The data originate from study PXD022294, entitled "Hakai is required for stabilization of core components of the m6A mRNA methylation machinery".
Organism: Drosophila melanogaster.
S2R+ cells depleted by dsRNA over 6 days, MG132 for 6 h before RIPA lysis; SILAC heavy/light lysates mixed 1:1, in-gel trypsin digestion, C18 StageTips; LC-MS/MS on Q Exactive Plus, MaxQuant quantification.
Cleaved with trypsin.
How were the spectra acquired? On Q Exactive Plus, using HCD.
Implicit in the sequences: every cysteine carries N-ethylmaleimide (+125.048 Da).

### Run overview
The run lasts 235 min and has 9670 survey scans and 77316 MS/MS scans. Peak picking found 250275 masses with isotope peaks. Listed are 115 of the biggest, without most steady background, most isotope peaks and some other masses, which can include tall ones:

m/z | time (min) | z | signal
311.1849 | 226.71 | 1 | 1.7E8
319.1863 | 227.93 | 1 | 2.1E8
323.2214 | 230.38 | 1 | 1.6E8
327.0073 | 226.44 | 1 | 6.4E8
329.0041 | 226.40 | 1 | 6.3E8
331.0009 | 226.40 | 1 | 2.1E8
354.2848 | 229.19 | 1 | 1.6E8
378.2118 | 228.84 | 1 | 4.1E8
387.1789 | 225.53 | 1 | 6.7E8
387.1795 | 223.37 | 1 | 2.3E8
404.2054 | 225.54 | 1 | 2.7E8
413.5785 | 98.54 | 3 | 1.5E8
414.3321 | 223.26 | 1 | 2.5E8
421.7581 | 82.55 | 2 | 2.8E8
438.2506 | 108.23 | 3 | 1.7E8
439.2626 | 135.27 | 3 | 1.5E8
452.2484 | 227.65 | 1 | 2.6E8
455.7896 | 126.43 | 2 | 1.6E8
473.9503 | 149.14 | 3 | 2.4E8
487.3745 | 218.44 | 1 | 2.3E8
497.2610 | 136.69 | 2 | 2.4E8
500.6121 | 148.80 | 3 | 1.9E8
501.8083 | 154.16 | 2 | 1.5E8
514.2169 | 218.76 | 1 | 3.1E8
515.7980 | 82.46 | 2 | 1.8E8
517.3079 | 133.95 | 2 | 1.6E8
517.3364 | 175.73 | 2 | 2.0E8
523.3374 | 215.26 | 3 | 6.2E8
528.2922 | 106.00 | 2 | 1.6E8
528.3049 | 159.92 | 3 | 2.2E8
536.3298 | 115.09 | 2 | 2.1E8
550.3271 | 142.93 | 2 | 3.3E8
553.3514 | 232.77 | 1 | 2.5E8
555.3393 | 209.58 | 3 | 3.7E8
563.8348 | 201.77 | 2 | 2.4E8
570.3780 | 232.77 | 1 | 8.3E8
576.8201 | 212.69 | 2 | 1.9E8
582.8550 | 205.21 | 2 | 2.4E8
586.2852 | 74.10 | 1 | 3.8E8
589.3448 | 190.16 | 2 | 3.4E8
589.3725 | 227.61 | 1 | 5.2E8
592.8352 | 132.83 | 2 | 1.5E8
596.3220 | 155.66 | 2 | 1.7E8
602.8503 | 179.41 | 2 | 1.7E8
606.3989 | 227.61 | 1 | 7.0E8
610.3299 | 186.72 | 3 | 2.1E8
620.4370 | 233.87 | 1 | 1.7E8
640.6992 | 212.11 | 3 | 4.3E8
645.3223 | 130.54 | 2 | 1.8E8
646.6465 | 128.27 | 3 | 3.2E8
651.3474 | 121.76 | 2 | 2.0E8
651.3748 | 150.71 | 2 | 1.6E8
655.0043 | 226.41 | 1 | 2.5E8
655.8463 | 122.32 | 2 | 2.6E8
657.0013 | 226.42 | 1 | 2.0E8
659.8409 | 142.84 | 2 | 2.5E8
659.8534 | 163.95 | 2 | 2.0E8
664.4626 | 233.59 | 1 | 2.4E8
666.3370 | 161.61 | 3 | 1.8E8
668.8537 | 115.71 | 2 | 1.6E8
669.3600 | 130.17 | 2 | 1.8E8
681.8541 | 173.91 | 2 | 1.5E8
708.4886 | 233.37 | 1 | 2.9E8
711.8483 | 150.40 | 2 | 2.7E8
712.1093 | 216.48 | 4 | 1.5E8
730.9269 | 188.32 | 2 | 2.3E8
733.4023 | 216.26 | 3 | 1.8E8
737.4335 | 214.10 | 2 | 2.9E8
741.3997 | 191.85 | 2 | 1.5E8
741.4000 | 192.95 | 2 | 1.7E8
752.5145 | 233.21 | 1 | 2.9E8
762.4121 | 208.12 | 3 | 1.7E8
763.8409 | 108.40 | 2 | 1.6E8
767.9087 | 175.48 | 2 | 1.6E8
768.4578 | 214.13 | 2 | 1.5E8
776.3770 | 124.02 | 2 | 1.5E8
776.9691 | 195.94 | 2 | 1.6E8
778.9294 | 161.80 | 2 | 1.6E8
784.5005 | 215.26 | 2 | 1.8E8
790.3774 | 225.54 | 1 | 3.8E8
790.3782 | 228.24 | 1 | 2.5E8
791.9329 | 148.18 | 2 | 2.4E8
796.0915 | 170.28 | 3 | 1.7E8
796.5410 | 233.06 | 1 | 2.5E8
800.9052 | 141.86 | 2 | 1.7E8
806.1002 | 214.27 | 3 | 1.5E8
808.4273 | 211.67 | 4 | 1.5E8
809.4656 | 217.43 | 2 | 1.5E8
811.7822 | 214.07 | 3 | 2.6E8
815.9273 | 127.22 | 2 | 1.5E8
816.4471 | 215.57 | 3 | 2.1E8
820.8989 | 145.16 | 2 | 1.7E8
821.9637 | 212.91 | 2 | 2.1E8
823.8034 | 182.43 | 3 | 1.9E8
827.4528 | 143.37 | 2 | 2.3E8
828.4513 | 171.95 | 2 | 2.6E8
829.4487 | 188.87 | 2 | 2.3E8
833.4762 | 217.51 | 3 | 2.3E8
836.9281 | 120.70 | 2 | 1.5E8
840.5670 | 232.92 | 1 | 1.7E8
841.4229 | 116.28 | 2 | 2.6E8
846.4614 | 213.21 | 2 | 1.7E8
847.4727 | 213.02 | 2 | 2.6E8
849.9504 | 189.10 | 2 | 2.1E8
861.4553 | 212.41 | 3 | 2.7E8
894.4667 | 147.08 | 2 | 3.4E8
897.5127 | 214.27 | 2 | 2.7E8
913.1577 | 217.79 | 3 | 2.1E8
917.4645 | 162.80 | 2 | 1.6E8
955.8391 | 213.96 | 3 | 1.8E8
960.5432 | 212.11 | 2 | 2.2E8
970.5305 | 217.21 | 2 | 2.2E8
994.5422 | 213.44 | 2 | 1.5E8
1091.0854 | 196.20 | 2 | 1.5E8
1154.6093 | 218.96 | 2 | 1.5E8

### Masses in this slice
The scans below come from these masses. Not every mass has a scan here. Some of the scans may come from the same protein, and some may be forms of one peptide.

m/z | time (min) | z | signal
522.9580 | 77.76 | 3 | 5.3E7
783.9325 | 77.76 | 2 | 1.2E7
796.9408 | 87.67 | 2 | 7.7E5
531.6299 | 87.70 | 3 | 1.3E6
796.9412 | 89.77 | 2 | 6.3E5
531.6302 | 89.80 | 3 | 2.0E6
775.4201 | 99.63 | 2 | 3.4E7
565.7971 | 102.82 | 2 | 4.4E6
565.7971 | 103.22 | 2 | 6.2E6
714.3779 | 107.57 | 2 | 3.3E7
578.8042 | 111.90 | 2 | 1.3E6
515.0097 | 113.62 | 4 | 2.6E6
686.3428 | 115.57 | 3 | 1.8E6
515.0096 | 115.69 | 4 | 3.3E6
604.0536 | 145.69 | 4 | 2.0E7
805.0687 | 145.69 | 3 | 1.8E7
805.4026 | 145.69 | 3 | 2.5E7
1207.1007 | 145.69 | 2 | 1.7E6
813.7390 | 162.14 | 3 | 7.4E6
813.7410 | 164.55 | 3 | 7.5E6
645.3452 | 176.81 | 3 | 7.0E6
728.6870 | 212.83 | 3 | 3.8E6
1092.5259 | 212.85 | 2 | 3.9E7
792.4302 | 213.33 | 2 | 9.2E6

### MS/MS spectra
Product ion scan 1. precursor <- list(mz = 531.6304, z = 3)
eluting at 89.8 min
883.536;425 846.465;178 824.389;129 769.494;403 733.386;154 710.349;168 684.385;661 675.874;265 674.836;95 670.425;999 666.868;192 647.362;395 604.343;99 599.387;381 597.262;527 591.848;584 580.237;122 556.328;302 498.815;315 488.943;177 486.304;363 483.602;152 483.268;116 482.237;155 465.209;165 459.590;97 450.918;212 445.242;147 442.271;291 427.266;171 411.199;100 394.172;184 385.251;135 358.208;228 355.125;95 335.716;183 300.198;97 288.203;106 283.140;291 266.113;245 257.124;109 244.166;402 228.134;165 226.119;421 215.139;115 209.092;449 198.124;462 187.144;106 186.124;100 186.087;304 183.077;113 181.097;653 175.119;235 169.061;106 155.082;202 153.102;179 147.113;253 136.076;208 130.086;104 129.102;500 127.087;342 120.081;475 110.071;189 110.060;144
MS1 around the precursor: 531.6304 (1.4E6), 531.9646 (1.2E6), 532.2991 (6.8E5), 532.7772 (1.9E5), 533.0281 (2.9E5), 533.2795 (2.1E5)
Labelled peaks: a1 (127.087); y1-H2O (129.102); y1-NH3 (130.086); y1 (147.113); b1 (155.082); int(GQ) (186.087); a2 (198.124); b2-NH3 (209.092); b2 (226.119); int(IN) (228.134); y2 (244.166); int(AGQ) (257.124); b3-NH3 (266.113); b3 (283.140); y5^2+ (300.198); y6^2+ (335.716); y3 (358.208); y7^2+ (385.251); b4-NH3 (394.172); b4 (411.199); int(AIKN) (427.266); y8^2+ (442.271); b5-NH3 (465.209); b5 (482.237); y4 (486.304); y9^2+ (498.815); y10^2+ (556.328); b6-NH3 (580.237); y11^2+ (591.848); b6 (597.262); y5 (599.387); y12-NH3^2+ (647.362); y6 (670.425); y13-NH3^2+ (675.874); y13^2+ (684.385); b7 (710.349); y7 (769.494); b8 (824.389); y8 (883.536)
Proposed peptide: [+26.0157]-QAGQADINVAIKNPK, fairly high
Protein: Filamin-A (cher, Q9VEN1)

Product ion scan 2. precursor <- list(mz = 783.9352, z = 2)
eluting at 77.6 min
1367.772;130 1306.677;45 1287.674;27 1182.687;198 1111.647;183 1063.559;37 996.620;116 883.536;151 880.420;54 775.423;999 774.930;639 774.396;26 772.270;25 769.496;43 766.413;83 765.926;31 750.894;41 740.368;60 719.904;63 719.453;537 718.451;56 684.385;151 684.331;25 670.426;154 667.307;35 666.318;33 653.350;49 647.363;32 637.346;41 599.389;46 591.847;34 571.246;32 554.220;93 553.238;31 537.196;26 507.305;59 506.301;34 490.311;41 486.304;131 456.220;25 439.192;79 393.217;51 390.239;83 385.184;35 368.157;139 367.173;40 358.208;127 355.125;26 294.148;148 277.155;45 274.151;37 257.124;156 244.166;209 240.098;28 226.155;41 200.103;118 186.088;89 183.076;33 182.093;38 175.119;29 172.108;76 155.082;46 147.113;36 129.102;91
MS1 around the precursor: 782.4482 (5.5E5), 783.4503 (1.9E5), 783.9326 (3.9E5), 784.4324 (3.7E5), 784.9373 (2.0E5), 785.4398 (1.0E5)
Compared with scan 1, the neutral mass is about 26.01 Da lighter. Recurring here: scan 1's y3, y4, y5, y6, y7, y8, y11^2+ and y13^2+. Moved by the same mass: scan 1's b2 to 200.103, b3 to 257.124, b4 to 385.184, b5 to 456.220, b6 to 571.246.
Labelled peaks: y1-H2O (129.102); y1 (147.113); a2 (172.108); b2-H2O (182.093); b2-NH3 (183.076); int(GQ) (186.088); b2 (200.103); y2-H2O (226.155); b3-NH3 (240.098); y2 (244.166); b3 (257.124); y3 (358.208); b4-H2O (367.173); b4-NH3 (368.157); b4 (385.184); b5-NH3 (439.192); b5 (456.220); y4 (486.304); b6-H2O (553.238); b6-NH3 (554.220); b6 (571.246); y11^2+ (591.847); y5 (599.389); y12-NH3^2+ (647.363); b13-H2O^2+ (653.350); b7-H2O (666.318); b7-NH3 (667.307); y6 (670.426); b7 (684.331); y13^2+ (684.385); y14^2+ (719.904); y7 (769.496); p-H2O^2+ (774.930); p-NH3^2+ (775.423); b9-NH3 (880.420); y8 (883.536); y9 (996.620); b11-H2O (1063.559); y10 (1111.647); y11 (1182.687); b13-NH3 (1306.677); y13 (1367.772)
Proposed peptide: QAGQADINVAIKNPK, high
Protein: Filamin-A (cher, Q9VEN1)

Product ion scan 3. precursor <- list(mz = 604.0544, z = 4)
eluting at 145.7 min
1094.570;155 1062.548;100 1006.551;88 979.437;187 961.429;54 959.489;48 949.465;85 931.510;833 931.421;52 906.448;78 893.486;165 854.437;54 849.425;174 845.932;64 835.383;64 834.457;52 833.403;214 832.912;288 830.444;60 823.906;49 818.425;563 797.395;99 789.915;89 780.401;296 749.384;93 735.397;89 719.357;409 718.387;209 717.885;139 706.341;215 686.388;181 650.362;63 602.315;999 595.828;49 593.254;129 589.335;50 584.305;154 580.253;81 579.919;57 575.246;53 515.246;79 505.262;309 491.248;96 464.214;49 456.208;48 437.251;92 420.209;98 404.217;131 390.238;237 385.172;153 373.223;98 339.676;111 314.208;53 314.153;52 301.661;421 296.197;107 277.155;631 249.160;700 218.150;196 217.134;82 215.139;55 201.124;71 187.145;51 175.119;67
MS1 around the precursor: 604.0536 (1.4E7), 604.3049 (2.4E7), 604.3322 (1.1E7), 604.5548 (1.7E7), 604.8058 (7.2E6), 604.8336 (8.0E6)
Labelled peaks: y2-NH3 (201.124); y2 (218.150); y6^2+ (301.661); int(PFK) (373.223); int(PTGE) (385.172); y4 (404.217); int(PTGEA) (456.208); b4 (464.214); y5 (505.262); b5-H2O (575.246); y6-H2O (584.305); b5 (593.254); y11^2+ (595.828); y6 (602.315); int(PFKLEA) (686.388); b6 (706.341); y13^2+ (717.885); y13^2+ M+1 (718.387); y7 (749.384); y15^2+ (789.915); b14^2+ (797.395); b15-H2O^2+ (823.906); b15^2+ (832.912); b7 (835.383); y16^2+ (854.437); b16^2+ (906.448); y9 (949.465); b9-H2O (961.429); b9 (979.437); y10 (1062.548)
Proposed peptide: YGDKEIEGSPFKLEAFPTGEAK, high
Protein: Filamin-A (cher, Q9VEN1)

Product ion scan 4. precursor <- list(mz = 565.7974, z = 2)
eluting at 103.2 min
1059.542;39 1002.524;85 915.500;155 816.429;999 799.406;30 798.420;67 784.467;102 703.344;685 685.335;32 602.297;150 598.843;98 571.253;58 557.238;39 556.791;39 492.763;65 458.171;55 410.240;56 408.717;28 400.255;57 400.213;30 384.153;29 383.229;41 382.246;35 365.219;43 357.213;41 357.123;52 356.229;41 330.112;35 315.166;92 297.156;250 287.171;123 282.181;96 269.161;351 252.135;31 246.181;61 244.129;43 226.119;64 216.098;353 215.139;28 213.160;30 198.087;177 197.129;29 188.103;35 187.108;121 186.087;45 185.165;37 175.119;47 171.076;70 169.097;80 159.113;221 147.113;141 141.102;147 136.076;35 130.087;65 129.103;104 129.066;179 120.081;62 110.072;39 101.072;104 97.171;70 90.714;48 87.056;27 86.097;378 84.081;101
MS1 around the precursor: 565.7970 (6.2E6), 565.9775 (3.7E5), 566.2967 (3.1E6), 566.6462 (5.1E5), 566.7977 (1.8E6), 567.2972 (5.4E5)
Labelled peaks: imm. K-NH3 (84.081); imm. L/I (86.097); a2 (101.072); b2 (129.066); y1-H2O (129.103); y1-NH3 (130.087); y1 (147.113); int(SV-CO) (159.113); int(SV-H2O) (169.097); int(VL-CO) (185.165); int(SV) (187.108); a3 (188.103); int(LT-H2O) (197.129); b3-H2O (198.087); int(VL) (213.160); int(LT) (215.139); b3 (216.098); int(GSV-H2O) (226.119); int(GSV) (244.129); y2 (246.181); a4 (287.171); b4-H2O (297.156); b4 (315.166); int(TC) (330.112); y3-H2O (356.229); int(CQ) (357.123); y3-NH3 (357.213); y6^2+ (408.717); b5-H2O (410.240); int(TCQ) (458.171); y8-H2O^2+ (492.763); p-H2O^2+ (556.791); int(TCQV) (557.238); int(LTCQ) (571.253); y4 (602.297); y5-H2O (685.335); y5 (703.344); y6-H2O (798.420); y6-NH3 (799.406); y6 (816.429); y7 (915.500); y8 (1002.524); y9 (1059.542)
Proposed peptide: AGSVLTCQVK, high
Protein: Filamin-A (cher, Q9VEN1)

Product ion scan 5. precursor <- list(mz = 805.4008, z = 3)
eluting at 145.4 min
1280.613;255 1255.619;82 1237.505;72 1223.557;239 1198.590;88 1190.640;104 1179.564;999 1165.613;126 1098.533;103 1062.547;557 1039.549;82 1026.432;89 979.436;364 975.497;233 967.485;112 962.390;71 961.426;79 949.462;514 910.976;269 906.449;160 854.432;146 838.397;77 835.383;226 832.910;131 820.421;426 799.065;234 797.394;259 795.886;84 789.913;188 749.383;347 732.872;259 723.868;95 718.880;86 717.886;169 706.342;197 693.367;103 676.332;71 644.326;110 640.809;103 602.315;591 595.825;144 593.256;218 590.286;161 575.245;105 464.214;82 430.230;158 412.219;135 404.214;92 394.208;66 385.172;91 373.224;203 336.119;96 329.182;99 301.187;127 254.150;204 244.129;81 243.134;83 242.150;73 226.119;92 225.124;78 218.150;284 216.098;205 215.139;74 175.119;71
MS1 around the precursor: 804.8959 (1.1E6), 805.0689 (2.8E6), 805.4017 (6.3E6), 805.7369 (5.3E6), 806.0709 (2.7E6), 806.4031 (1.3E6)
Labelled peaks: int(EI-CO) (215.139); y2 (218.150); int(EI-H2O) (225.124); int(EI) (243.134); y5-H2O^2+ (244.129); y3-H2O (329.182); b3 (336.119); int(PFK) (373.224); int(PTGE) (385.172); y4 (404.214); b4 (464.214); b5-H2O (575.245); b5 (593.256); y11^2+ (595.825); y6 (602.315); b12^2+ (676.332); y19^3+ (693.367); b6 (706.342); y13^2+ (717.886); b13-H2O^2+ (723.868); b13^2+ (732.872); y7 (749.383); y15^2+ (789.913); b14^2+ (797.394); p-H2O^3+ (799.065); y8 (820.421); b15^2+ (832.910); b7 (835.383); y16^2+ (854.432); b16^2+ (906.449); y17^2+ (910.976); y9 (949.462); b9-H2O (961.426); y18^2+ (975.497); b9 (979.436); y19^2+ (1039.549); y10 (1062.547); b20^2+ (1098.533); y11 (1190.640); b11 (1223.557)
Proposed peptide: YGDKEIEGSPFKLEAFPTGEAK at M+1, high
Protein: Filamin-A (cher, Q9VEN1)

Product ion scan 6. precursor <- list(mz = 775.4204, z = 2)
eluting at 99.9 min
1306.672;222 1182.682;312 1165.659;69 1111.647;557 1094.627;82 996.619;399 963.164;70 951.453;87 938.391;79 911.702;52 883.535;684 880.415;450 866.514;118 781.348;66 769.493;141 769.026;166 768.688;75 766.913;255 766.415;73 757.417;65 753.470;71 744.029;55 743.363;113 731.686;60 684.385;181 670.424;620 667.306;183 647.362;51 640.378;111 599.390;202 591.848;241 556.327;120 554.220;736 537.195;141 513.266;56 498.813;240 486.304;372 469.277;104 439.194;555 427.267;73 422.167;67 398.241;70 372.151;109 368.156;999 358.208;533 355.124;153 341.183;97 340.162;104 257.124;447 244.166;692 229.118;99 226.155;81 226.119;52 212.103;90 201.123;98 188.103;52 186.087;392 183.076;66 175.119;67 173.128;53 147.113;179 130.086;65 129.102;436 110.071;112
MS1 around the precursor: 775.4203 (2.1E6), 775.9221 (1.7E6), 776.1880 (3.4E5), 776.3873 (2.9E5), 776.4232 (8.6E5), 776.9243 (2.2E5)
Relative to scan 2, the neutral mass is about 17.03 Da lighter. Shared peaks include scan 2's y6, y7, y8, y9, y10, y11, y11^2+ and y13^2+. Moved by the same mass: that scan's b2 to 183.076, b4 to 368.156, b5 to 439.194, b6 to 554.220, b7 to 667.306.
Labelled peaks: y1-H2O (129.102); y1-NH3 (130.086); y1 (147.113); b2 (183.076); int(GQ) (186.087); int(DI-CO) (201.123); a3 (212.103); y2-H2O (226.155); int(DI) (229.118); y2 (244.166); int(AGQ) (257.124); a4 (340.162); y3-NH3 (341.183); y3 (358.208); b4 (368.156); int(GQAD) (372.151); int(INVA) (398.241); b5-NH3 (422.167); int(AIKN) (427.267); b5 (439.194); y4-NH3 (469.277); y4 (486.304); y9^2+ (498.813); b6-NH3 (537.195); b6 (554.220); y10^2+ (556.327); y11^2+ (591.848); y5 (599.390); y12-NH3^2+ (647.362); b7 (667.306); y6 (670.424); y13^2+ (684.385); p-H2O^2+ (766.415); p-NH3^2+ (766.913); y7 (769.493); b8 (781.348); y8-NH3 (866.514); b9 (880.415); y8 (883.535); b10 (951.453); y9 (996.619); y10-NH3 (1094.627); y10 (1111.647); y11-NH3 (1165.659); y11 (1182.682); b13 (1306.672)
Proposed peptide: [-17.0265]-QAGQADINVAIKNPK, high
Protein: Filamin-A (cher, Q9VEN1)

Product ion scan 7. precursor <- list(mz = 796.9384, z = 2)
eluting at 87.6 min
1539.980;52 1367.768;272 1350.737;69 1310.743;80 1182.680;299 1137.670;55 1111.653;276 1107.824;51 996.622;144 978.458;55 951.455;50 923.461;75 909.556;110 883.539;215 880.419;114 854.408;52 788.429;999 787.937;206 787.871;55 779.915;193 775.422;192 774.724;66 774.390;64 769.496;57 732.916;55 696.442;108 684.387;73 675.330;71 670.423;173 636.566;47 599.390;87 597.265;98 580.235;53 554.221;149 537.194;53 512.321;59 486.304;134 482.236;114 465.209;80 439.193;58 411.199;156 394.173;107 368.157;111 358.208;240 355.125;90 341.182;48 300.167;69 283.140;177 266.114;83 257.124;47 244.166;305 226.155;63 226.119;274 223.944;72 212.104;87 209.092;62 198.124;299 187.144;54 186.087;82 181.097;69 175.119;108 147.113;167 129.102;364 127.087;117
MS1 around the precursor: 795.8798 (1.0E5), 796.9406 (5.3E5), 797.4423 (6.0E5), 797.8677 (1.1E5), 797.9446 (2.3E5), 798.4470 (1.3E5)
The same neutral mass as scan 1, at another charge, but 2 min earlier. The peaks in common include that scan's y2, y3, y4, y5, y6, y7, y8 and y13^2+.
Labelled peaks: a1 (127.087); y1-H2O (129.102); y1 (147.113); int(GQ) (186.087); a2 (198.124); b2-NH3 (209.092); int(NP) (212.104); b2 (226.119); y2-H2O (226.155); y2 (244.166); int(AGQ) (257.124); b3-NH3 (266.114); b3 (283.140); y3-NH3 (341.182); y3 (358.208); b4-NH3 (394.173); b4 (411.199); b5-NH3 (465.209); b5 (482.236); y4 (486.304); b6-NH3 (580.235); b6 (597.265); y5 (599.390); y6 (670.423); y13^2+ (684.387); y7 (769.496); p-H2O^2+ (787.937); p-NH3^2+ (788.429); y8 (883.539); b9 (923.461); y9 (996.622); y10 (1111.653); y11 (1182.680); y12 (1310.743); y13-NH3 (1350.737); y13 (1367.768)
Proposed peptide: [+26.0157]-QAGQADINVAIKNPK, low
Protein: Filamin-A (cher, Q9VEN1), if the peptide is right

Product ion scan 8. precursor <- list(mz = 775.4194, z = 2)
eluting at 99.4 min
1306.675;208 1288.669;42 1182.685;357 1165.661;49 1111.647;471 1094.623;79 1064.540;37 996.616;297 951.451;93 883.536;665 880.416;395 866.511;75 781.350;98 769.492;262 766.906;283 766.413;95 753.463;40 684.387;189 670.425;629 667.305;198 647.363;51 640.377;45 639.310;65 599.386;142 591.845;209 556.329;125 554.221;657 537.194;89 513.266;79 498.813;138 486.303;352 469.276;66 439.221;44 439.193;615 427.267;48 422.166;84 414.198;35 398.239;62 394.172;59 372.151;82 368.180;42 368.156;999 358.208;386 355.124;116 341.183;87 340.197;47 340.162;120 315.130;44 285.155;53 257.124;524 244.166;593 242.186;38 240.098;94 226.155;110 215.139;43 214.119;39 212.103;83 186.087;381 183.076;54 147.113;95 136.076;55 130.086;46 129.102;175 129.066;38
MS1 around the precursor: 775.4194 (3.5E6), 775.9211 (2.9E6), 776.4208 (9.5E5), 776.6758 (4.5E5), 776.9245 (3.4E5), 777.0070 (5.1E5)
The same precursor as scan 6 and at about the same time. The peaks in common include scan 6's y8, y9, y9^2+, y10, y10^2+, y11, y11^2+ and y13^2+.
Labelled peaks: int(AG) (129.066); y1-H2O (129.102); y1-NH3 (130.086); y1 (147.113); b2 (183.076); int(GQ) (186.087); a3 (212.103); int(NV) (214.119); y2-H2O (226.155); b3 (240.098); int(IK) (242.186); y2 (244.166); int(AGQ) (257.124); int(NVA) (285.155); int(QAD) (315.130); a4 (340.162); y3-H2O (340.197); y3-NH3 (341.183); y3 (358.208); b4 (368.156); int(GQAD) (372.151); int(INVA) (398.239); int(ADIN) (414.198); b5-NH3 (422.166); int(AIKN) (427.267); b5 (439.193); y4-NH3 (469.276); y4 (486.303); y9^2+ (498.813); b6-NH3 (537.194); b6 (554.221); y10^2+ (556.329); y11^2+ (591.845); y5 (599.386); a7 (639.310); y12-NH3^2+ (647.363); b7 (667.305); y6 (670.425); y13^2+ (684.387); p-H2O^2+ (766.413); p-NH3^2+ (766.906); y7 (769.492); b8 (781.350); y8-NH3 (866.511); b9 (880.416); y8 (883.536); b10 (951.451); y9 (996.616); b11 (1064.540); y10-NH3 (1094.623); y10 (1111.647); y11-NH3 (1165.661); y11 (1182.685); b13-H2O (1288.669); b13 (1306.675)
Proposed peptide: [-17.0265]-QAGQADINVAIKNPK, high
Protein: Filamin-A (cher, Q9VEN1)

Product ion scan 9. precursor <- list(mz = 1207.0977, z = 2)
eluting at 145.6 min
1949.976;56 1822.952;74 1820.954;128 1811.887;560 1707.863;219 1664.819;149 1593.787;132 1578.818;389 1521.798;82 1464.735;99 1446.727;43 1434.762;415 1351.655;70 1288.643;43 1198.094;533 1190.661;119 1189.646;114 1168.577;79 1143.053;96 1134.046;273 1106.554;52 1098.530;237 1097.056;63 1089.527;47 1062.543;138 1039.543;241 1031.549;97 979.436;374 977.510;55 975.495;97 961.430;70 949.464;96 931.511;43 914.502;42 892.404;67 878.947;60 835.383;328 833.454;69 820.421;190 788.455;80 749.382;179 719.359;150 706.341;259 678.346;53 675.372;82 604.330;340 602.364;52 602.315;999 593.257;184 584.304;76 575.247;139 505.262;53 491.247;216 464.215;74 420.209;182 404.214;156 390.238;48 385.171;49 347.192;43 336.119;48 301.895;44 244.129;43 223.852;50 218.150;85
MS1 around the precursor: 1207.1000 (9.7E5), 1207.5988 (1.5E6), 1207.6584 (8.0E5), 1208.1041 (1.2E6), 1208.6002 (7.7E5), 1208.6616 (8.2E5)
Same neutral mass as scan 3, at another charge and at about the same time. The peaks in common include that scan's b9, y2, y4, y5, y6, y7, y9 and y10.
Labelled peaks: y2 (218.150); int(DK) (244.129); b3 (336.119); y3 (347.192); int(PTGE) (385.171); y4 (404.214); b4 (464.215); y5 (505.262); b5-H2O (575.247); y6-H2O (584.304); b5 (593.257); y6 (602.315); a6 (678.346); b6 (706.341); y7 (749.382); y8 (820.421); b7 (835.383); b8 (892.404); y9 (949.464); b9-H2O (961.430); y18^2+ (975.495); b9 (979.436); y19^2+ (1039.543); y10 (1062.543); b20-H2O^2+ (1089.527); y20^2+ (1097.056); b20^2+ (1098.530); b21^2+ (1134.046); p-H2O^2+ (1198.094); b12 (1351.655); y13 (1434.762); b13-H2O (1446.727); b13 (1464.735); y14 (1521.798); y15 (1578.818); b14 (1593.787); b15 (1664.819); y16 (1707.863); b16 (1811.887); y17 (1820.954); y18 (1949.976)
Proposed peptide: YGDKEIEGSPFKLEAFPTGEAK, high
Protein: Filamin-A (cher, Q9VEN1)

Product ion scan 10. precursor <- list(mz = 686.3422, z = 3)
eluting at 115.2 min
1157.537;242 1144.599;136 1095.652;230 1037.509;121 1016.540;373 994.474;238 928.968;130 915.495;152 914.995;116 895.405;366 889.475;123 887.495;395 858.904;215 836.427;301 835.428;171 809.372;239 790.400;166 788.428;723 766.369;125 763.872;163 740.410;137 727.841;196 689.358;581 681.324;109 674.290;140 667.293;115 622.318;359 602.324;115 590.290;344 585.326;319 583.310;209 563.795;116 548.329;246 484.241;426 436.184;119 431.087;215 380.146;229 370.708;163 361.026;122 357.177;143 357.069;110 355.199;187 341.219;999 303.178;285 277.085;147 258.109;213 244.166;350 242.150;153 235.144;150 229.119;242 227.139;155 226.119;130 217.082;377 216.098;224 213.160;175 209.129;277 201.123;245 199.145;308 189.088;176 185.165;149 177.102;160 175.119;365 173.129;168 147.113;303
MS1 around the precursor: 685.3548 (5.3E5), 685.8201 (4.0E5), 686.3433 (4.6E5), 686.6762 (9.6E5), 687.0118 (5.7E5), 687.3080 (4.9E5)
Labelled peaks: y1 (147.113); a2 (201.123); y2-NH3 (227.139); b2 (229.119); y2 (244.166); y3 (341.219); y6^2+ (370.708); b7^2+ (436.184); y10-NH3^2+ (585.326); b12^2+ (727.841); y6 (740.410); b13^2+ (809.372); b14^2+ (858.904)
Proposed peptide: VEDKGNCIYAVHYVPPK, high
Protein: Filamin-A (cher, Q9VEN1)

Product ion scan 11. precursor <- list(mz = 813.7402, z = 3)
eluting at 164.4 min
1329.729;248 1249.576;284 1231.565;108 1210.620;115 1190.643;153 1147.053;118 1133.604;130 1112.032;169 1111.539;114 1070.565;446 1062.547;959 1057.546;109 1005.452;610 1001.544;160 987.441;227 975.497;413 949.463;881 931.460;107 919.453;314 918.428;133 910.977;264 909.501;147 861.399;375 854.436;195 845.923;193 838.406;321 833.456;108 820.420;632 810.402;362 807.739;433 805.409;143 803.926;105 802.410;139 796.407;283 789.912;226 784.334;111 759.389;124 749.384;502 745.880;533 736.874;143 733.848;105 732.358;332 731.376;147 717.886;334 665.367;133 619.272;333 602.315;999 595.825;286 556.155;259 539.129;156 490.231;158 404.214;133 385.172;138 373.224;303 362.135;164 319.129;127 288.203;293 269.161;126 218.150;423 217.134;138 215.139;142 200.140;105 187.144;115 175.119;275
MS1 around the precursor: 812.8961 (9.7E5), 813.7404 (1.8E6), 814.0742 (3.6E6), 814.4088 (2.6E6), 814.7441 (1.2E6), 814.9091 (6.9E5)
Relative to scan 3, the neutral mass is about 26.01 Da heavier. The peaks in common include that scan's y6, y7, y9, y10, y11^2+, y13^2+, y15^2+ and y16^2+. Shifted by that mass: scan 3's b4 to 490.231, b5 to 619.272, b6 to 732.358, b7 to 861.399, b9 to 1005.452.
Labelled peaks: y2-H2O (200.140); y2 (218.150); b3 (362.135); int(PFK) (373.224); int(PTGE) (385.172); y4 (404.214); b4 (490.231); y11^2+ (595.825); y6 (602.315); b5 (619.272); y13^2+ (717.886); y7-H2O (731.376); b6 (732.358); b13-H2O^2+ (736.874); b13^2+ (745.880); y7 (749.384); y15^2+ (789.912); y8-H2O (802.410); p-H2O^3+ (807.739); b14^2+ (810.402); y8 (820.420); b15^2+ (845.923); y16^2+ (854.436); b7 (861.399); y17^2+ (910.977); b8 (918.428); b16^2+ (919.453); y9-H2O (931.460); y9 (949.463); y18^2+ (975.497); b9-H2O (987.441); b9 (1005.452); y10 (1062.547); b20^2+ (1111.539); b20^2+ M+1 (1112.032); b21^2+ (1147.053); y11 (1190.643); b11-H2O (1231.565); b11 (1249.576)
Proposed peptide: [+26.0157]-YGDKEIEGSPFKLEAFPTGEAK, medium
Protein: Filamin-A (cher, Q9VEN1), if the peptide is right

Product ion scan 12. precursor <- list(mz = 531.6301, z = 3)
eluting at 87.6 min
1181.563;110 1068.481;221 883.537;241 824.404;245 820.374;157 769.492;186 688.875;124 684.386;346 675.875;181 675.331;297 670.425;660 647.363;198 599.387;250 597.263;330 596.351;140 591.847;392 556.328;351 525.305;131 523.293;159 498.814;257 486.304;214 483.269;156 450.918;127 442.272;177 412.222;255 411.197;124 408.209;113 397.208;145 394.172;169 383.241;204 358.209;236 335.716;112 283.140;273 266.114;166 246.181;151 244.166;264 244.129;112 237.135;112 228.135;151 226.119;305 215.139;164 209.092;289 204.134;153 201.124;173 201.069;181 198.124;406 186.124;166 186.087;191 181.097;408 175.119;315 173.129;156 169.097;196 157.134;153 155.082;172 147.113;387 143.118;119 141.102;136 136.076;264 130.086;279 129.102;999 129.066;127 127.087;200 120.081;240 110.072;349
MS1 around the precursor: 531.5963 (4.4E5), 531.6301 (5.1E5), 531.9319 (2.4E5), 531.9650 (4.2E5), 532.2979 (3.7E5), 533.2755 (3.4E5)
The same precursor as scan 1, but 2 min earlier. Shared peaks include that scan's y6^2+, y7, y8, y8^2+, y9^2+, y10^2+, y11^2+ and y13^2+.
Labelled peaks: a1 (127.087); int(AG) (129.066); y1-H2O (129.102); y1-NH3 (130.086); y1 (147.113); b1 (155.082); int(GQ) (186.087); a2 (198.124); b2-NH3 (209.092); b2 (226.119); int(IN) (228.135); y2 (244.166); b3-NH3 (266.114); b3 (283.140); y6^2+ (335.716); y3 (358.209); b4-NH3 (394.172); b4 (411.197); y8^2+ (442.272); y4 (486.304); y9^2+ (498.814); y10^2+ (556.328); y11^2+ (591.847); b6 (597.263); y5 (599.387); y12-NH3^2+ (647.363); y6 (670.425); y13-NH3^2+ (675.875); y13^2+ (684.386); y7 (769.492); y8 (883.537)
Proposed peptide: [+26.0157]-QAGQADINVAIKNPK, fairly high
Protein: Filamin-A (cher, Q9VEN1)

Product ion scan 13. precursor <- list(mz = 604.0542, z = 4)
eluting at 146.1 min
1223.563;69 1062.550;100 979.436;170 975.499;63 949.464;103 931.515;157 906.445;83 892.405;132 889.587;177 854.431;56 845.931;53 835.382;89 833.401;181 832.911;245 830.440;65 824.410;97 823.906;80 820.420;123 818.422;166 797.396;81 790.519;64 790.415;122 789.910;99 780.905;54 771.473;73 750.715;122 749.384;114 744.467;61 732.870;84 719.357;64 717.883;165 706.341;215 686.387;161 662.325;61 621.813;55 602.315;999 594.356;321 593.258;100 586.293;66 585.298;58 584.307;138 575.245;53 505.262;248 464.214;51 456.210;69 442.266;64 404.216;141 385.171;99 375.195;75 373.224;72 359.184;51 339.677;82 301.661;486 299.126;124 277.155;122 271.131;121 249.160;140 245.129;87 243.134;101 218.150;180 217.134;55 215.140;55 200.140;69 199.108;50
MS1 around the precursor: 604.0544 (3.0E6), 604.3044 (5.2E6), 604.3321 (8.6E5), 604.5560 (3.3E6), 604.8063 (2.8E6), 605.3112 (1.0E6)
Same precursor as scan 3 and at about the same time. Recurring here: scan 3's y6, y6^2+, y7, y9, y10, y13^2+, y15^2+ and y16^2+.
Labelled peaks: int(PT) (199.108); y2-H2O (200.140); int(EI-CO) (215.140); int(PF-CO) (217.134); y2 (218.150); int(EI) (243.134); int(PF) (245.129); y6^2+ (301.661); int(PFK) (373.224); y7^2+ (375.195); int(PTGE) (385.171); y4 (404.216); int(KLEA) (442.266); int(PTGEA) (456.210); b4 (464.214); y5 (505.262); b5-H2O (575.245); y6-H2O (584.307); b5 (593.258); y6 (602.315); int(PFKLEA) (686.387); b6 (706.341); y13^2+ (717.883); b13^2+ (732.870); y7 (749.384); y21^3+ (750.715); y15-H2O^2+ (780.905); y15^2+ (789.910); y15^2+ M+1 (790.415); b14^2+ (797.396); y8 (820.420); b15-H2O^2+ (823.906); b15-H2O^2+ M+1 (824.410); b15^2+ (832.911); b7 (835.382); y16^2+ (854.431); b8 (892.405); b16^2+ (906.445); y9 (949.464); y18^2+ (975.499); b9 (979.436); y10 (1062.550); b11 (1223.563)
Proposed peptide: YGDKEIEGSPFKLEAFPTGEAK, high
Protein: Filamin-A (cher, Q9VEN1)

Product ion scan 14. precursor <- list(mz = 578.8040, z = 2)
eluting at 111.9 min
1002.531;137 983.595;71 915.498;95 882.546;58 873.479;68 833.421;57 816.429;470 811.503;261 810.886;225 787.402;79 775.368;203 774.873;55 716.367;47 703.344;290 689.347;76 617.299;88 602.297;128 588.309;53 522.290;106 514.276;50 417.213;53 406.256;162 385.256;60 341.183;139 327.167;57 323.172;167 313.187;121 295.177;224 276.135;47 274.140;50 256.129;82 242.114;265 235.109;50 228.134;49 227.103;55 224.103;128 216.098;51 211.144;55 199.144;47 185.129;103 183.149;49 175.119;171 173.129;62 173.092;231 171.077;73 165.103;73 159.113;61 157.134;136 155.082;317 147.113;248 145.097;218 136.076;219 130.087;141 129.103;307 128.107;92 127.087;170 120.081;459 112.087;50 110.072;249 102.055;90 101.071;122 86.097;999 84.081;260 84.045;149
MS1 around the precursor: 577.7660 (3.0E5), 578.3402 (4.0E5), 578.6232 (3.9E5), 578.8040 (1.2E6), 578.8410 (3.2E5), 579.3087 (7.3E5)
Against scan 4, the neutral mass is about 26.01 Da heavier. Shared peaks include scan 4's y1, y4, y5, y6, y7 and y8. Moved by the same mass: that scan's b2 to 155.082, b3 to 242.114, b4 to 341.183.
Labelled peaks: imm. Q-NH3 (84.045); imm. K-NH3 (84.081); imm. L/I (86.097); imm. Q (101.071); a2 (127.087); y1-H2O (129.103); y1-NH3 (130.087); y1 (147.113); b2 (155.082); b3-H2O (224.103); b3 (242.114); a4 (313.187); b4-H2O (323.172); b4 (341.183); y4 (602.297); y5 (703.344); y6 (816.429); y7 (915.498); y8 (1002.531)
Proposed peptide: [+26.0157]-AGSVLTCQVK, fairly high
Protein: Filamin-A (cher, Q9VEN1)

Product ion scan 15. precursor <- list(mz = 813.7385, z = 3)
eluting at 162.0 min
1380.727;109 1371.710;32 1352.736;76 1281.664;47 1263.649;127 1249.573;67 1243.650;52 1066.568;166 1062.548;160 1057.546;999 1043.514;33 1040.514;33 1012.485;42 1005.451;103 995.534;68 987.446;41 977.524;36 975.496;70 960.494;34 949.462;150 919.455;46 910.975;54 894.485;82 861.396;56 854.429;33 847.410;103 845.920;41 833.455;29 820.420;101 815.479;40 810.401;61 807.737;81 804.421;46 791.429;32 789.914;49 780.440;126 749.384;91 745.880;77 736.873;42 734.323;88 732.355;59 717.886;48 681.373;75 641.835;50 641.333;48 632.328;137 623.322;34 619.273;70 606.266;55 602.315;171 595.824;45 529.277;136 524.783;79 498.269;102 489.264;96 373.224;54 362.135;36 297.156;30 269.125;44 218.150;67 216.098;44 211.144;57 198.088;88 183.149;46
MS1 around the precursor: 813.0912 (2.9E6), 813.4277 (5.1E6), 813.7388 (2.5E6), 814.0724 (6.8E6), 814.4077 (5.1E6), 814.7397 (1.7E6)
Relative to scan 3, this peptide measures about 26.01 Da heavier. Recurring here: scan 3's y6, y7, y9, y10, y11^2+, y13^2+, y15^2+ and y16^2+. Moved by the same mass, divided by the ion's charge: scan 3's b5 to 619.273, b6 to 732.355, b7 to 861.396, b9 to 1005.451, b14^2+ to 810.401.
Labelled peaks: y2 (218.150); b3 (362.135); int(PFK) (373.224); y11^2+ (595.824); y6 (602.315); b5 (619.273); y13^2+ (717.886); b6 (732.355); b13-H2O^2+ (736.873); b13^2+ (745.880); y7 (749.384); y15^2+ (789.914); p-H2O^3+ (807.737); b14^2+ (810.401); y8 (820.420); b15^2+ (845.920); y16^2+ (854.429); b7 (861.396); y17^2+ (910.975); b16^2+ (919.455); y9 (949.462); y18^2+ (975.496); b9-H2O (987.446); b9 (1005.451); y10 (1062.548); b11 (1249.573)
Proposed peptide: [+26.0157]-YGDKEIEGSPFKLEAFPTGEAK, medium
Protein: Filamin-A (cher, Q9VEN1), if the peptide is right

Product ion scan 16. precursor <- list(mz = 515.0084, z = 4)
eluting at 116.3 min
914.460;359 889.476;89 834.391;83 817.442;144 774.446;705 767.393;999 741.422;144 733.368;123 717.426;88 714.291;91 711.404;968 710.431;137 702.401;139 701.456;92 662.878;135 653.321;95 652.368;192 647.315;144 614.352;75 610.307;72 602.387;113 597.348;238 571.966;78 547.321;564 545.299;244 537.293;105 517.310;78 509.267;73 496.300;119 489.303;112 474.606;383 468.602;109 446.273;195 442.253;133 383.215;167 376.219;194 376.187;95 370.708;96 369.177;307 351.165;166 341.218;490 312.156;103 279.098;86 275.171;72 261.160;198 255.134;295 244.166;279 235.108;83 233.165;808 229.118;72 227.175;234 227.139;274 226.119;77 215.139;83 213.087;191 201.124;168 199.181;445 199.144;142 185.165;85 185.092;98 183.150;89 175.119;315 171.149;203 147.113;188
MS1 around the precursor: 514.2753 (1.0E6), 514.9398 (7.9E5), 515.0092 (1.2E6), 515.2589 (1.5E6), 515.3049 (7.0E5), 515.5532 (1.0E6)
The same neutral mass as scan 10, at another charge. The peaks in common include scan 10's b2, y1, y2, y3 and y6^2+.
Labelled peaks: y1 (147.113); a2 (201.124); y2-NH3 (227.139); b2 (229.118); y2 (244.166); y3 (341.218); y6^2+ (370.708); y9^2+ (537.293); y14^3+ (571.966); y15^3+ (610.307); y16^3+ (653.321)
Proposed peptide: VEDKGNCIYAVHYVPPK, fairly high
Protein: Filamin-A (cher, Q9VEN1)
Another precursor seems to contribute: FKECTVLTIAHR, 3+, precursor 514.94. Ions: y1 (175.119); y3 (383.215); y4 (496.300); y5 (597.348); y6 (710.431)

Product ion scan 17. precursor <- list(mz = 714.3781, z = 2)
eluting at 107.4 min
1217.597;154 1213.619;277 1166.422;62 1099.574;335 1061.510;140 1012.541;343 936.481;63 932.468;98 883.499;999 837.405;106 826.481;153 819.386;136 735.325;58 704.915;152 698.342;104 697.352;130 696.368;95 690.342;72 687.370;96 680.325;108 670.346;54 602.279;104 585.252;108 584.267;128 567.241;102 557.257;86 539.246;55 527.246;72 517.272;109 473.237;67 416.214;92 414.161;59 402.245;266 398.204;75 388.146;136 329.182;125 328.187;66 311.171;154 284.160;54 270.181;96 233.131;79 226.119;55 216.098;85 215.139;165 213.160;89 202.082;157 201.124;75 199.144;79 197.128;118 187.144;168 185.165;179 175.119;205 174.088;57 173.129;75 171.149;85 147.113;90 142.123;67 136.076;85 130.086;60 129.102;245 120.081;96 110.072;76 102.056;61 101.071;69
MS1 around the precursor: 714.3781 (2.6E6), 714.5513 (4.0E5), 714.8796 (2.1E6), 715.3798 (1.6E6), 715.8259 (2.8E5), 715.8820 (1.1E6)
Labelled peaks: imm. E (102.056); int(NS-CO) (174.088); y1 (175.119); a2 (187.144); b2-H2O (197.128); int(NS) (202.082); b2 (215.139); int(TN) (216.098); b3-H2O (311.171); b3 (329.182); int(NSEG) (388.146); b4-H2O (398.204); y3 (402.245); b4 (416.214); y4 (517.272); b5-H2O (527.246); b6-H2O (584.267); b6-NH3 (585.252); b6 (602.279); y6-NH3 (696.368); b7-H2O (697.352); b7-NH3 (698.342); y7 (826.481); y8 (883.499); y9 (1012.541); y10 (1099.574); y11 (1213.619)
Proposed peptide: LTNSEGIPVDNLR, high
Protein: Filamin-A (cher, Q9VEN1)

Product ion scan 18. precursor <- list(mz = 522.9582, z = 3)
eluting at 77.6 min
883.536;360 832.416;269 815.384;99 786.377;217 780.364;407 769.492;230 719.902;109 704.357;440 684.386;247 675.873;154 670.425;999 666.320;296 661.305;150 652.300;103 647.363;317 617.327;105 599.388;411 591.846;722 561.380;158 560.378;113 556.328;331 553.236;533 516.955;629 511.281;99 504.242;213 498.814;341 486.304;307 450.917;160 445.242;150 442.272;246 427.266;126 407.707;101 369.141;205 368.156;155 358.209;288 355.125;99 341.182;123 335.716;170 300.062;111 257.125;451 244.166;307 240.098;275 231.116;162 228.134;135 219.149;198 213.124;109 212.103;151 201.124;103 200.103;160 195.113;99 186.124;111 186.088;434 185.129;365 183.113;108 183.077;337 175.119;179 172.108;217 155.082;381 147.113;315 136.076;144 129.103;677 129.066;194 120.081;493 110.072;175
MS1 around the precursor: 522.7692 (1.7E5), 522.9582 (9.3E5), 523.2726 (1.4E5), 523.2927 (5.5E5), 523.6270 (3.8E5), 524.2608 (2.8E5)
The same neutral mass as scan 2, in a different charge state and at about the same time. The peaks in common include that scan's y4, y5, y6, y7, y8, y11^2+, y13^2+ and y14^2+.
Labelled peaks: int(AG) (129.066); y1-H2O (129.103); y1 (147.113); a2 (172.108); b2-NH3 (183.077); int(AI) (185.129); int(GQ) (186.088); b2 (200.103); int(NP) (212.103); int(IN) (228.134); b3-NH3 (240.098); y2 (244.166); b3 (257.125); y6^2+ (335.716); y3-NH3 (341.182); y3 (358.209); b4-NH3 (368.156); int(AIKN) (427.266); y8^2+ (442.272); y4 (486.304); y9^2+ (498.814); p-H2O^3+ (516.955); b6-H2O (553.236); y10^2+ (556.328); y11^2+ (591.846); y5 (599.388); y12-NH3^2+ (647.363); b7-H2O (666.320); y6 (670.425); y13-NH3^2+ (675.873); y13^2+ (684.386); y14^2+ (719.902); y7 (769.492); b8-H2O (780.364); y8 (883.536)
Proposed peptide: QAGQADINVAIKNPK, high
Protein: Filamin-A (cher, Q9VEN1)

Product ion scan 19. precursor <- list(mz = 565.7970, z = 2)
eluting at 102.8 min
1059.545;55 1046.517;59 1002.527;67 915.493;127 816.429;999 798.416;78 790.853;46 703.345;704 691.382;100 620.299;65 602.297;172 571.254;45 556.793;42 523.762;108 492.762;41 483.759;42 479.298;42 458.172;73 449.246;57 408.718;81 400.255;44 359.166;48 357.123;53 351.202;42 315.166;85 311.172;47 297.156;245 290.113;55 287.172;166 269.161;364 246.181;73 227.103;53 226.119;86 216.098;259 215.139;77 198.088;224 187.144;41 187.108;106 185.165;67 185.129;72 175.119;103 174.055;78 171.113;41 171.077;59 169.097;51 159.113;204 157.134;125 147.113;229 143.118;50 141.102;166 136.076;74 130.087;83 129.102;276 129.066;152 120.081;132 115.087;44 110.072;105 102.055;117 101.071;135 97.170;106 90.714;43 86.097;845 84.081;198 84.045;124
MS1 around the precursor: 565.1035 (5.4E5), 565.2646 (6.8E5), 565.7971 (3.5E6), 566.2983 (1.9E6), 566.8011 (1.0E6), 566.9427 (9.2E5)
The same precursor as scan 4 and at about the same time. Shared peaks include scan 4's y2, y4, y5, y6, y6^2+, y7, y8 and y9.
Labelled peaks: imm. Q-NH3 (84.045); imm. K-NH3 (84.081); imm. L/I (86.097); a2 (101.071); b2 (129.066); y1-H2O (129.102); y1-NH3 (130.087); y1 (147.113); int(SV-CO) (159.113); int(SV-H2O) (169.097); int(SV) (187.108); int(LT-CO) (187.144); b3-H2O (198.088); int(LT) (215.139); b3 (216.098); y2 (246.181); a4 (287.172); b4-H2O (297.156); b4 (315.166); int(CQ) (357.123); y6^2+ (408.718); y7-H2O^2+ (449.246); int(TCQ) (458.172); y8-H2O^2+ (492.762); p-H2O^2+ (556.793); int(LTCQ) (571.254); y4 (602.297); y5 (703.345); y6-H2O (798.416); y6 (816.429); y7 (915.493); y8 (1002.527); y9 (1059.545)
Proposed peptide: AGSVLTCQVK, high
Protein: Filamin-A (cher, Q9VEN1)

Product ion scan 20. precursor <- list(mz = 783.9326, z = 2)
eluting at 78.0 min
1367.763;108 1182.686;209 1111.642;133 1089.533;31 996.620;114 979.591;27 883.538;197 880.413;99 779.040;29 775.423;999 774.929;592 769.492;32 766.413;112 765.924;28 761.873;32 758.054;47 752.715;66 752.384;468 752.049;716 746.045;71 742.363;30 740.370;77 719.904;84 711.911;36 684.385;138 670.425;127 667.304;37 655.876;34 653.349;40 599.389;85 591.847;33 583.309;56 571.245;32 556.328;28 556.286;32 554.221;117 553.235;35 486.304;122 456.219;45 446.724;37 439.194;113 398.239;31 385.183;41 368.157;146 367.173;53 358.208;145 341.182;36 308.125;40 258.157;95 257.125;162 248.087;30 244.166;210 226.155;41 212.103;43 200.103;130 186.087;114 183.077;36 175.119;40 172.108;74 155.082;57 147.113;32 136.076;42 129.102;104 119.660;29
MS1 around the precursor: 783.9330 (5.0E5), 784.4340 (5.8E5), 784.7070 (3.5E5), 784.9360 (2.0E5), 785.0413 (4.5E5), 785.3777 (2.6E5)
The same neutral mass as scan 18, at another charge and at about the same time. The peaks in common include scan 18's y5, y6, y7, y8, y10^2+, y11^2+, y13^2+ and y14^2+.
Labelled peaks: y1-H2O (129.102); y1 (147.113); a2 (172.108); b2-NH3 (183.077); int(GQ) (186.087); b2 (200.103); int(NP) (212.103); y2-H2O (226.155); y2 (244.166); b3 (257.125); y3-NH3 (341.182); y3 (358.208); b4-H2O (367.173); b4-NH3 (368.157); b4 (385.183); int(INVA) (398.239); b5-NH3 (439.194); b5 (456.219); y4 (486.304); b6-H2O (553.235); b6-NH3 (554.221); y10^2+ (556.328); b6 (571.245); y11^2+ (591.847); y5 (599.389); b13-H2O^2+ (653.349); y12^2+ (655.876); b7-NH3 (667.304); y6 (670.425); y13^2+ (684.385); y14^2+ (719.904); y7 (769.492); p-H2O^2+ (774.929); p-NH3^2+ (775.423); b9-NH3 (880.413); y8 (883.538); y9-NH3 (979.591); y9 (996.620); y10 (1111.642); y11 (1182.686); y13 (1367.763)
Proposed peptide: QAGQADINVAIKNPK, high
Protein: Filamin-A (cher, Q9VEN1)

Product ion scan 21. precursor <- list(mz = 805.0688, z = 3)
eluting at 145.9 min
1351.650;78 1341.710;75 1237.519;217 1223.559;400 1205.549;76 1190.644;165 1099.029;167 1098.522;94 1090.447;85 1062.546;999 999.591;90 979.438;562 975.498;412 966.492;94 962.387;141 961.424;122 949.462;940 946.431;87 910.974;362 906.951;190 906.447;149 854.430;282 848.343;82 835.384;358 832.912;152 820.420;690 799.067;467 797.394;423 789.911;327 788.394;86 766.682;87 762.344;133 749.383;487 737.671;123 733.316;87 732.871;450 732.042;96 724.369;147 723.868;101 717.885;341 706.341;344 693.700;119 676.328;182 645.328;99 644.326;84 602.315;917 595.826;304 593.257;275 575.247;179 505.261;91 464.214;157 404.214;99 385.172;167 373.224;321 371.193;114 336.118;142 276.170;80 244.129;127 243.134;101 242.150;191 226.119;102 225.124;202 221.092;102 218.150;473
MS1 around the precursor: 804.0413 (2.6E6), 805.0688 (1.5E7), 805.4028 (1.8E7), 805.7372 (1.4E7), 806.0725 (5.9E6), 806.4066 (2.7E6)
The same neutral mass as scan 13, in a different charge state and at about the same time. The peaks in common include scan 13's y7, y8, y9, y10, y13^2+, y15^2+, y16^2+ and y18^2+.
Labelled peaks: y2 (218.150); b2 (221.092); int(EI-H2O) (225.124); int(EI) (243.134); y5-H2O^2+ (244.129); int(FK) (276.170); b3 (336.118); int(PFK) (373.224); int(PTGE) (385.172); y4 (404.214); b4 (464.214); y5 (505.261); b5-H2O (575.247); b5 (593.257); y11^2+ (595.826); y6 (602.315); b12^2+ (676.328); b6 (706.341); y13^2+ (717.885); b13-H2O^2+ (723.868); b13-H2O^2+ M+1 (724.369); b13^2+ (732.871); y7 (749.383); b14-H2O^2+ (788.394); y15^2+ (789.911); b14^2+ (797.394); p-H2O^3+ (799.067); y8 (820.420); b15^2+ (832.912); b7 (835.384); y16^2+ (854.430); b16^2+ (906.447); b16^2+ M+1 (906.951); y17^2+ (910.974); y9 (949.462); b9-H2O (961.424); y18-H2O^2+ (966.492); y18^2+ (975.498); b9 (979.438); y10 (1062.546); b20^2+ (1098.522); b20^2+ M+1 (1099.029); y11 (1190.644); b11-H2O (1205.549); b11 (1223.559); b12 (1351.650)
Proposed peptide: YGDKEIEGSPFKLEAFPTGEAK, high
Protein: Filamin-A (cher, Q9VEN1)

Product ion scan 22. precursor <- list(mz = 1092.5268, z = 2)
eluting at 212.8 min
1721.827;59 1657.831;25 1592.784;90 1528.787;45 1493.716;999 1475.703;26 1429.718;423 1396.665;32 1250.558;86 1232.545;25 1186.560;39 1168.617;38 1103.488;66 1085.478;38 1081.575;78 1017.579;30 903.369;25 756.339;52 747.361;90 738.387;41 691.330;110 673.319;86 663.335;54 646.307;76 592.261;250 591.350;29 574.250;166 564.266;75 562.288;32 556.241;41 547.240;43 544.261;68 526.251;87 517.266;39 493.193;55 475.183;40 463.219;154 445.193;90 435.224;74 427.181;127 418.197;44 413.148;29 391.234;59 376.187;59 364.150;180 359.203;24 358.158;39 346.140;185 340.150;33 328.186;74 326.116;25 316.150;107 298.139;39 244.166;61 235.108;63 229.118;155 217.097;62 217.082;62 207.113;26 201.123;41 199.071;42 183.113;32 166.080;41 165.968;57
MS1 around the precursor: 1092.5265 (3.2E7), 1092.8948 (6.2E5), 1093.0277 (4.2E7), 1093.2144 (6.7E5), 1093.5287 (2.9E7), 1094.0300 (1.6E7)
Labelled peaks: int(TV-H2O) (183.113); int(SE-H2O) (199.071); int(TV) (201.123); a2 (207.113); int(SE) (217.082); b2-H2O (217.097); int(EV) (229.118); b2 (235.108); y2 (244.166); int(SEV-H2O) (298.139); int(SEV) (316.150); int(PC) (326.116); int(VEV) (328.186); int(EVE-H2O) (340.150); b3-H2O (346.140); int(EVE) (358.158); b3 (364.150); y3 (391.234); int(PCS) (413.148); a4 (435.224); int(SEVE) (445.193); b4 (463.219); a5 (564.266); b5-H2O (574.250); y5 (591.350); b5 (592.261); a6 (663.335); b6-H2O (673.319); b6 (691.330); y6 (738.387); y12^2+ (747.361); int(PCSPFV) (756.339); y9-CH4SO (1017.579); y9 (1081.575); y10 (1168.617); y11 (1396.665); y12-CH4SO (1429.718); y12-H2O (1475.703); y12 (1493.716); y13-CH4SO (1528.787); y13 (1592.784); y14-CH4SO (1657.831); y14 (1721.827)
Proposed peptide: FSEVEVPCSPFVM[+15.9949]TVFPK, high
Protein: Filamin-A (cher, Q9VEN1)

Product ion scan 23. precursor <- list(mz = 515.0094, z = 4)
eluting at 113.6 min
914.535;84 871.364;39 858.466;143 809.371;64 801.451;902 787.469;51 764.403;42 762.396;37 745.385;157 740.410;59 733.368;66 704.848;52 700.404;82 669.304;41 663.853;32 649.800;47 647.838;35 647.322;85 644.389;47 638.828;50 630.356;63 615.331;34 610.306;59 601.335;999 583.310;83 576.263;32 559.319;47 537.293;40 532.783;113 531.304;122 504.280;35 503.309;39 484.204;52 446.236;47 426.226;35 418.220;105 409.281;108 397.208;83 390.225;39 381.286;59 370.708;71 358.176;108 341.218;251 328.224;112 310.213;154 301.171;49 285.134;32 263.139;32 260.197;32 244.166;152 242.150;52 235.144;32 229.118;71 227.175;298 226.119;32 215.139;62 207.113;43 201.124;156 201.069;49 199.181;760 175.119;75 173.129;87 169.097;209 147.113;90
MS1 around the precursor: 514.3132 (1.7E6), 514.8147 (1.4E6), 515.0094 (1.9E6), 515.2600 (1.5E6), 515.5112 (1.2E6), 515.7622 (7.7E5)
The same neutral mass as scan 10, in a different charge state, but 2 min earlier. Recurring here: scan 10's b2, b13^2+, y1, y2, y3, y6 and y6^2+.
Labelled peaks: y1 (147.113); a2 (201.124); b2 (229.118); y2 (244.166); y3 (341.218); y6^2+ (370.708); y9^2+ (537.293); y15^3+ (610.306); y6 (740.410); b13^2+ (809.371); b7 (871.364)
Proposed peptide: VEDKGNCIYAVHYVPPK, high
Protein: Filamin-A (cher, Q9VEN1)

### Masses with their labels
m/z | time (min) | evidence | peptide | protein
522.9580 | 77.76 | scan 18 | QAGQADINVAIKNPK | cher
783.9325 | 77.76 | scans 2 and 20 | QAGQADINVAIKNPK | cher
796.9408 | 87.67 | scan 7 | [+26.0157]-QAGQADINVAIKNPK (uncertain) | cher, if the peptide is right
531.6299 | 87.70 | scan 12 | [+26.0157]-QAGQADINVAIKNPK | cher
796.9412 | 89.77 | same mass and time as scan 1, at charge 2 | [+26.0157]-QAGQADINVAIKNPK | cher
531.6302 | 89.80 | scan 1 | [+26.0157]-QAGQADINVAIKNPK | cher
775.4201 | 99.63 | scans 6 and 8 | [-17.0265]-QAGQADINVAIKNPK | cher
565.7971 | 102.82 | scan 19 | AGSVLTCQVK | cher
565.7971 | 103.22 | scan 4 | AGSVLTCQVK | cher
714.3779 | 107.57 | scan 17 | LTNSEGIPVDNLR | cher
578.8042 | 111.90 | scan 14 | [+26.0157]-AGSVLTCQVK | cher
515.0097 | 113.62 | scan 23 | VEDKGNCIYAVHYVPPK | cher
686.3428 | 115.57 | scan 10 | VEDKGNCIYAVHYVPPK | cher
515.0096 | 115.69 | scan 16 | VEDKGNCIYAVHYVPPK | cher
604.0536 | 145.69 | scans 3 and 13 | YGDKEIEGSPFKLEAFPTGEAK | cher
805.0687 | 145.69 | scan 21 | YGDKEIEGSPFKLEAFPTGEAK | cher
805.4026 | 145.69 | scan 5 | YGDKEIEGSPFKLEAFPTGEAK at M+1 | cher
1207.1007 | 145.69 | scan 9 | YGDKEIEGSPFKLEAFPTGEAK | cher
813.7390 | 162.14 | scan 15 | [+26.0157]-YGDKEIEGSPFKLEAFPTGEAK (uncertain) | cher, if the peptide is right
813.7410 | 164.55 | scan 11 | [+26.0157]-YGDKEIEGSPFKLEAFPTGEAK (uncertain) | cher, if the peptide is right
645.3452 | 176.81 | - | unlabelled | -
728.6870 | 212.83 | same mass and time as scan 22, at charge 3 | FSEVEVPCSPFVM[+15.9949]TVFPK | cher
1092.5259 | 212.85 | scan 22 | FSEVEVPCSPFVM[+15.9949]TVFPK | cher
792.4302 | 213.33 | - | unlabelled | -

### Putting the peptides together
- Scans 1, 2, 3, 4, 5, 6, 8, 9, 10, 12, 13, 14, 16, 17, 18, 19, 20, 21, 22 and 23: 6 peptides of Filamin-A (cher, Q9VEN1). These scans cover residues 1067-1124, 1155-1169 and 1203-1224 of its 2210 residues. Scans 7, 11 and 15 may belong here too.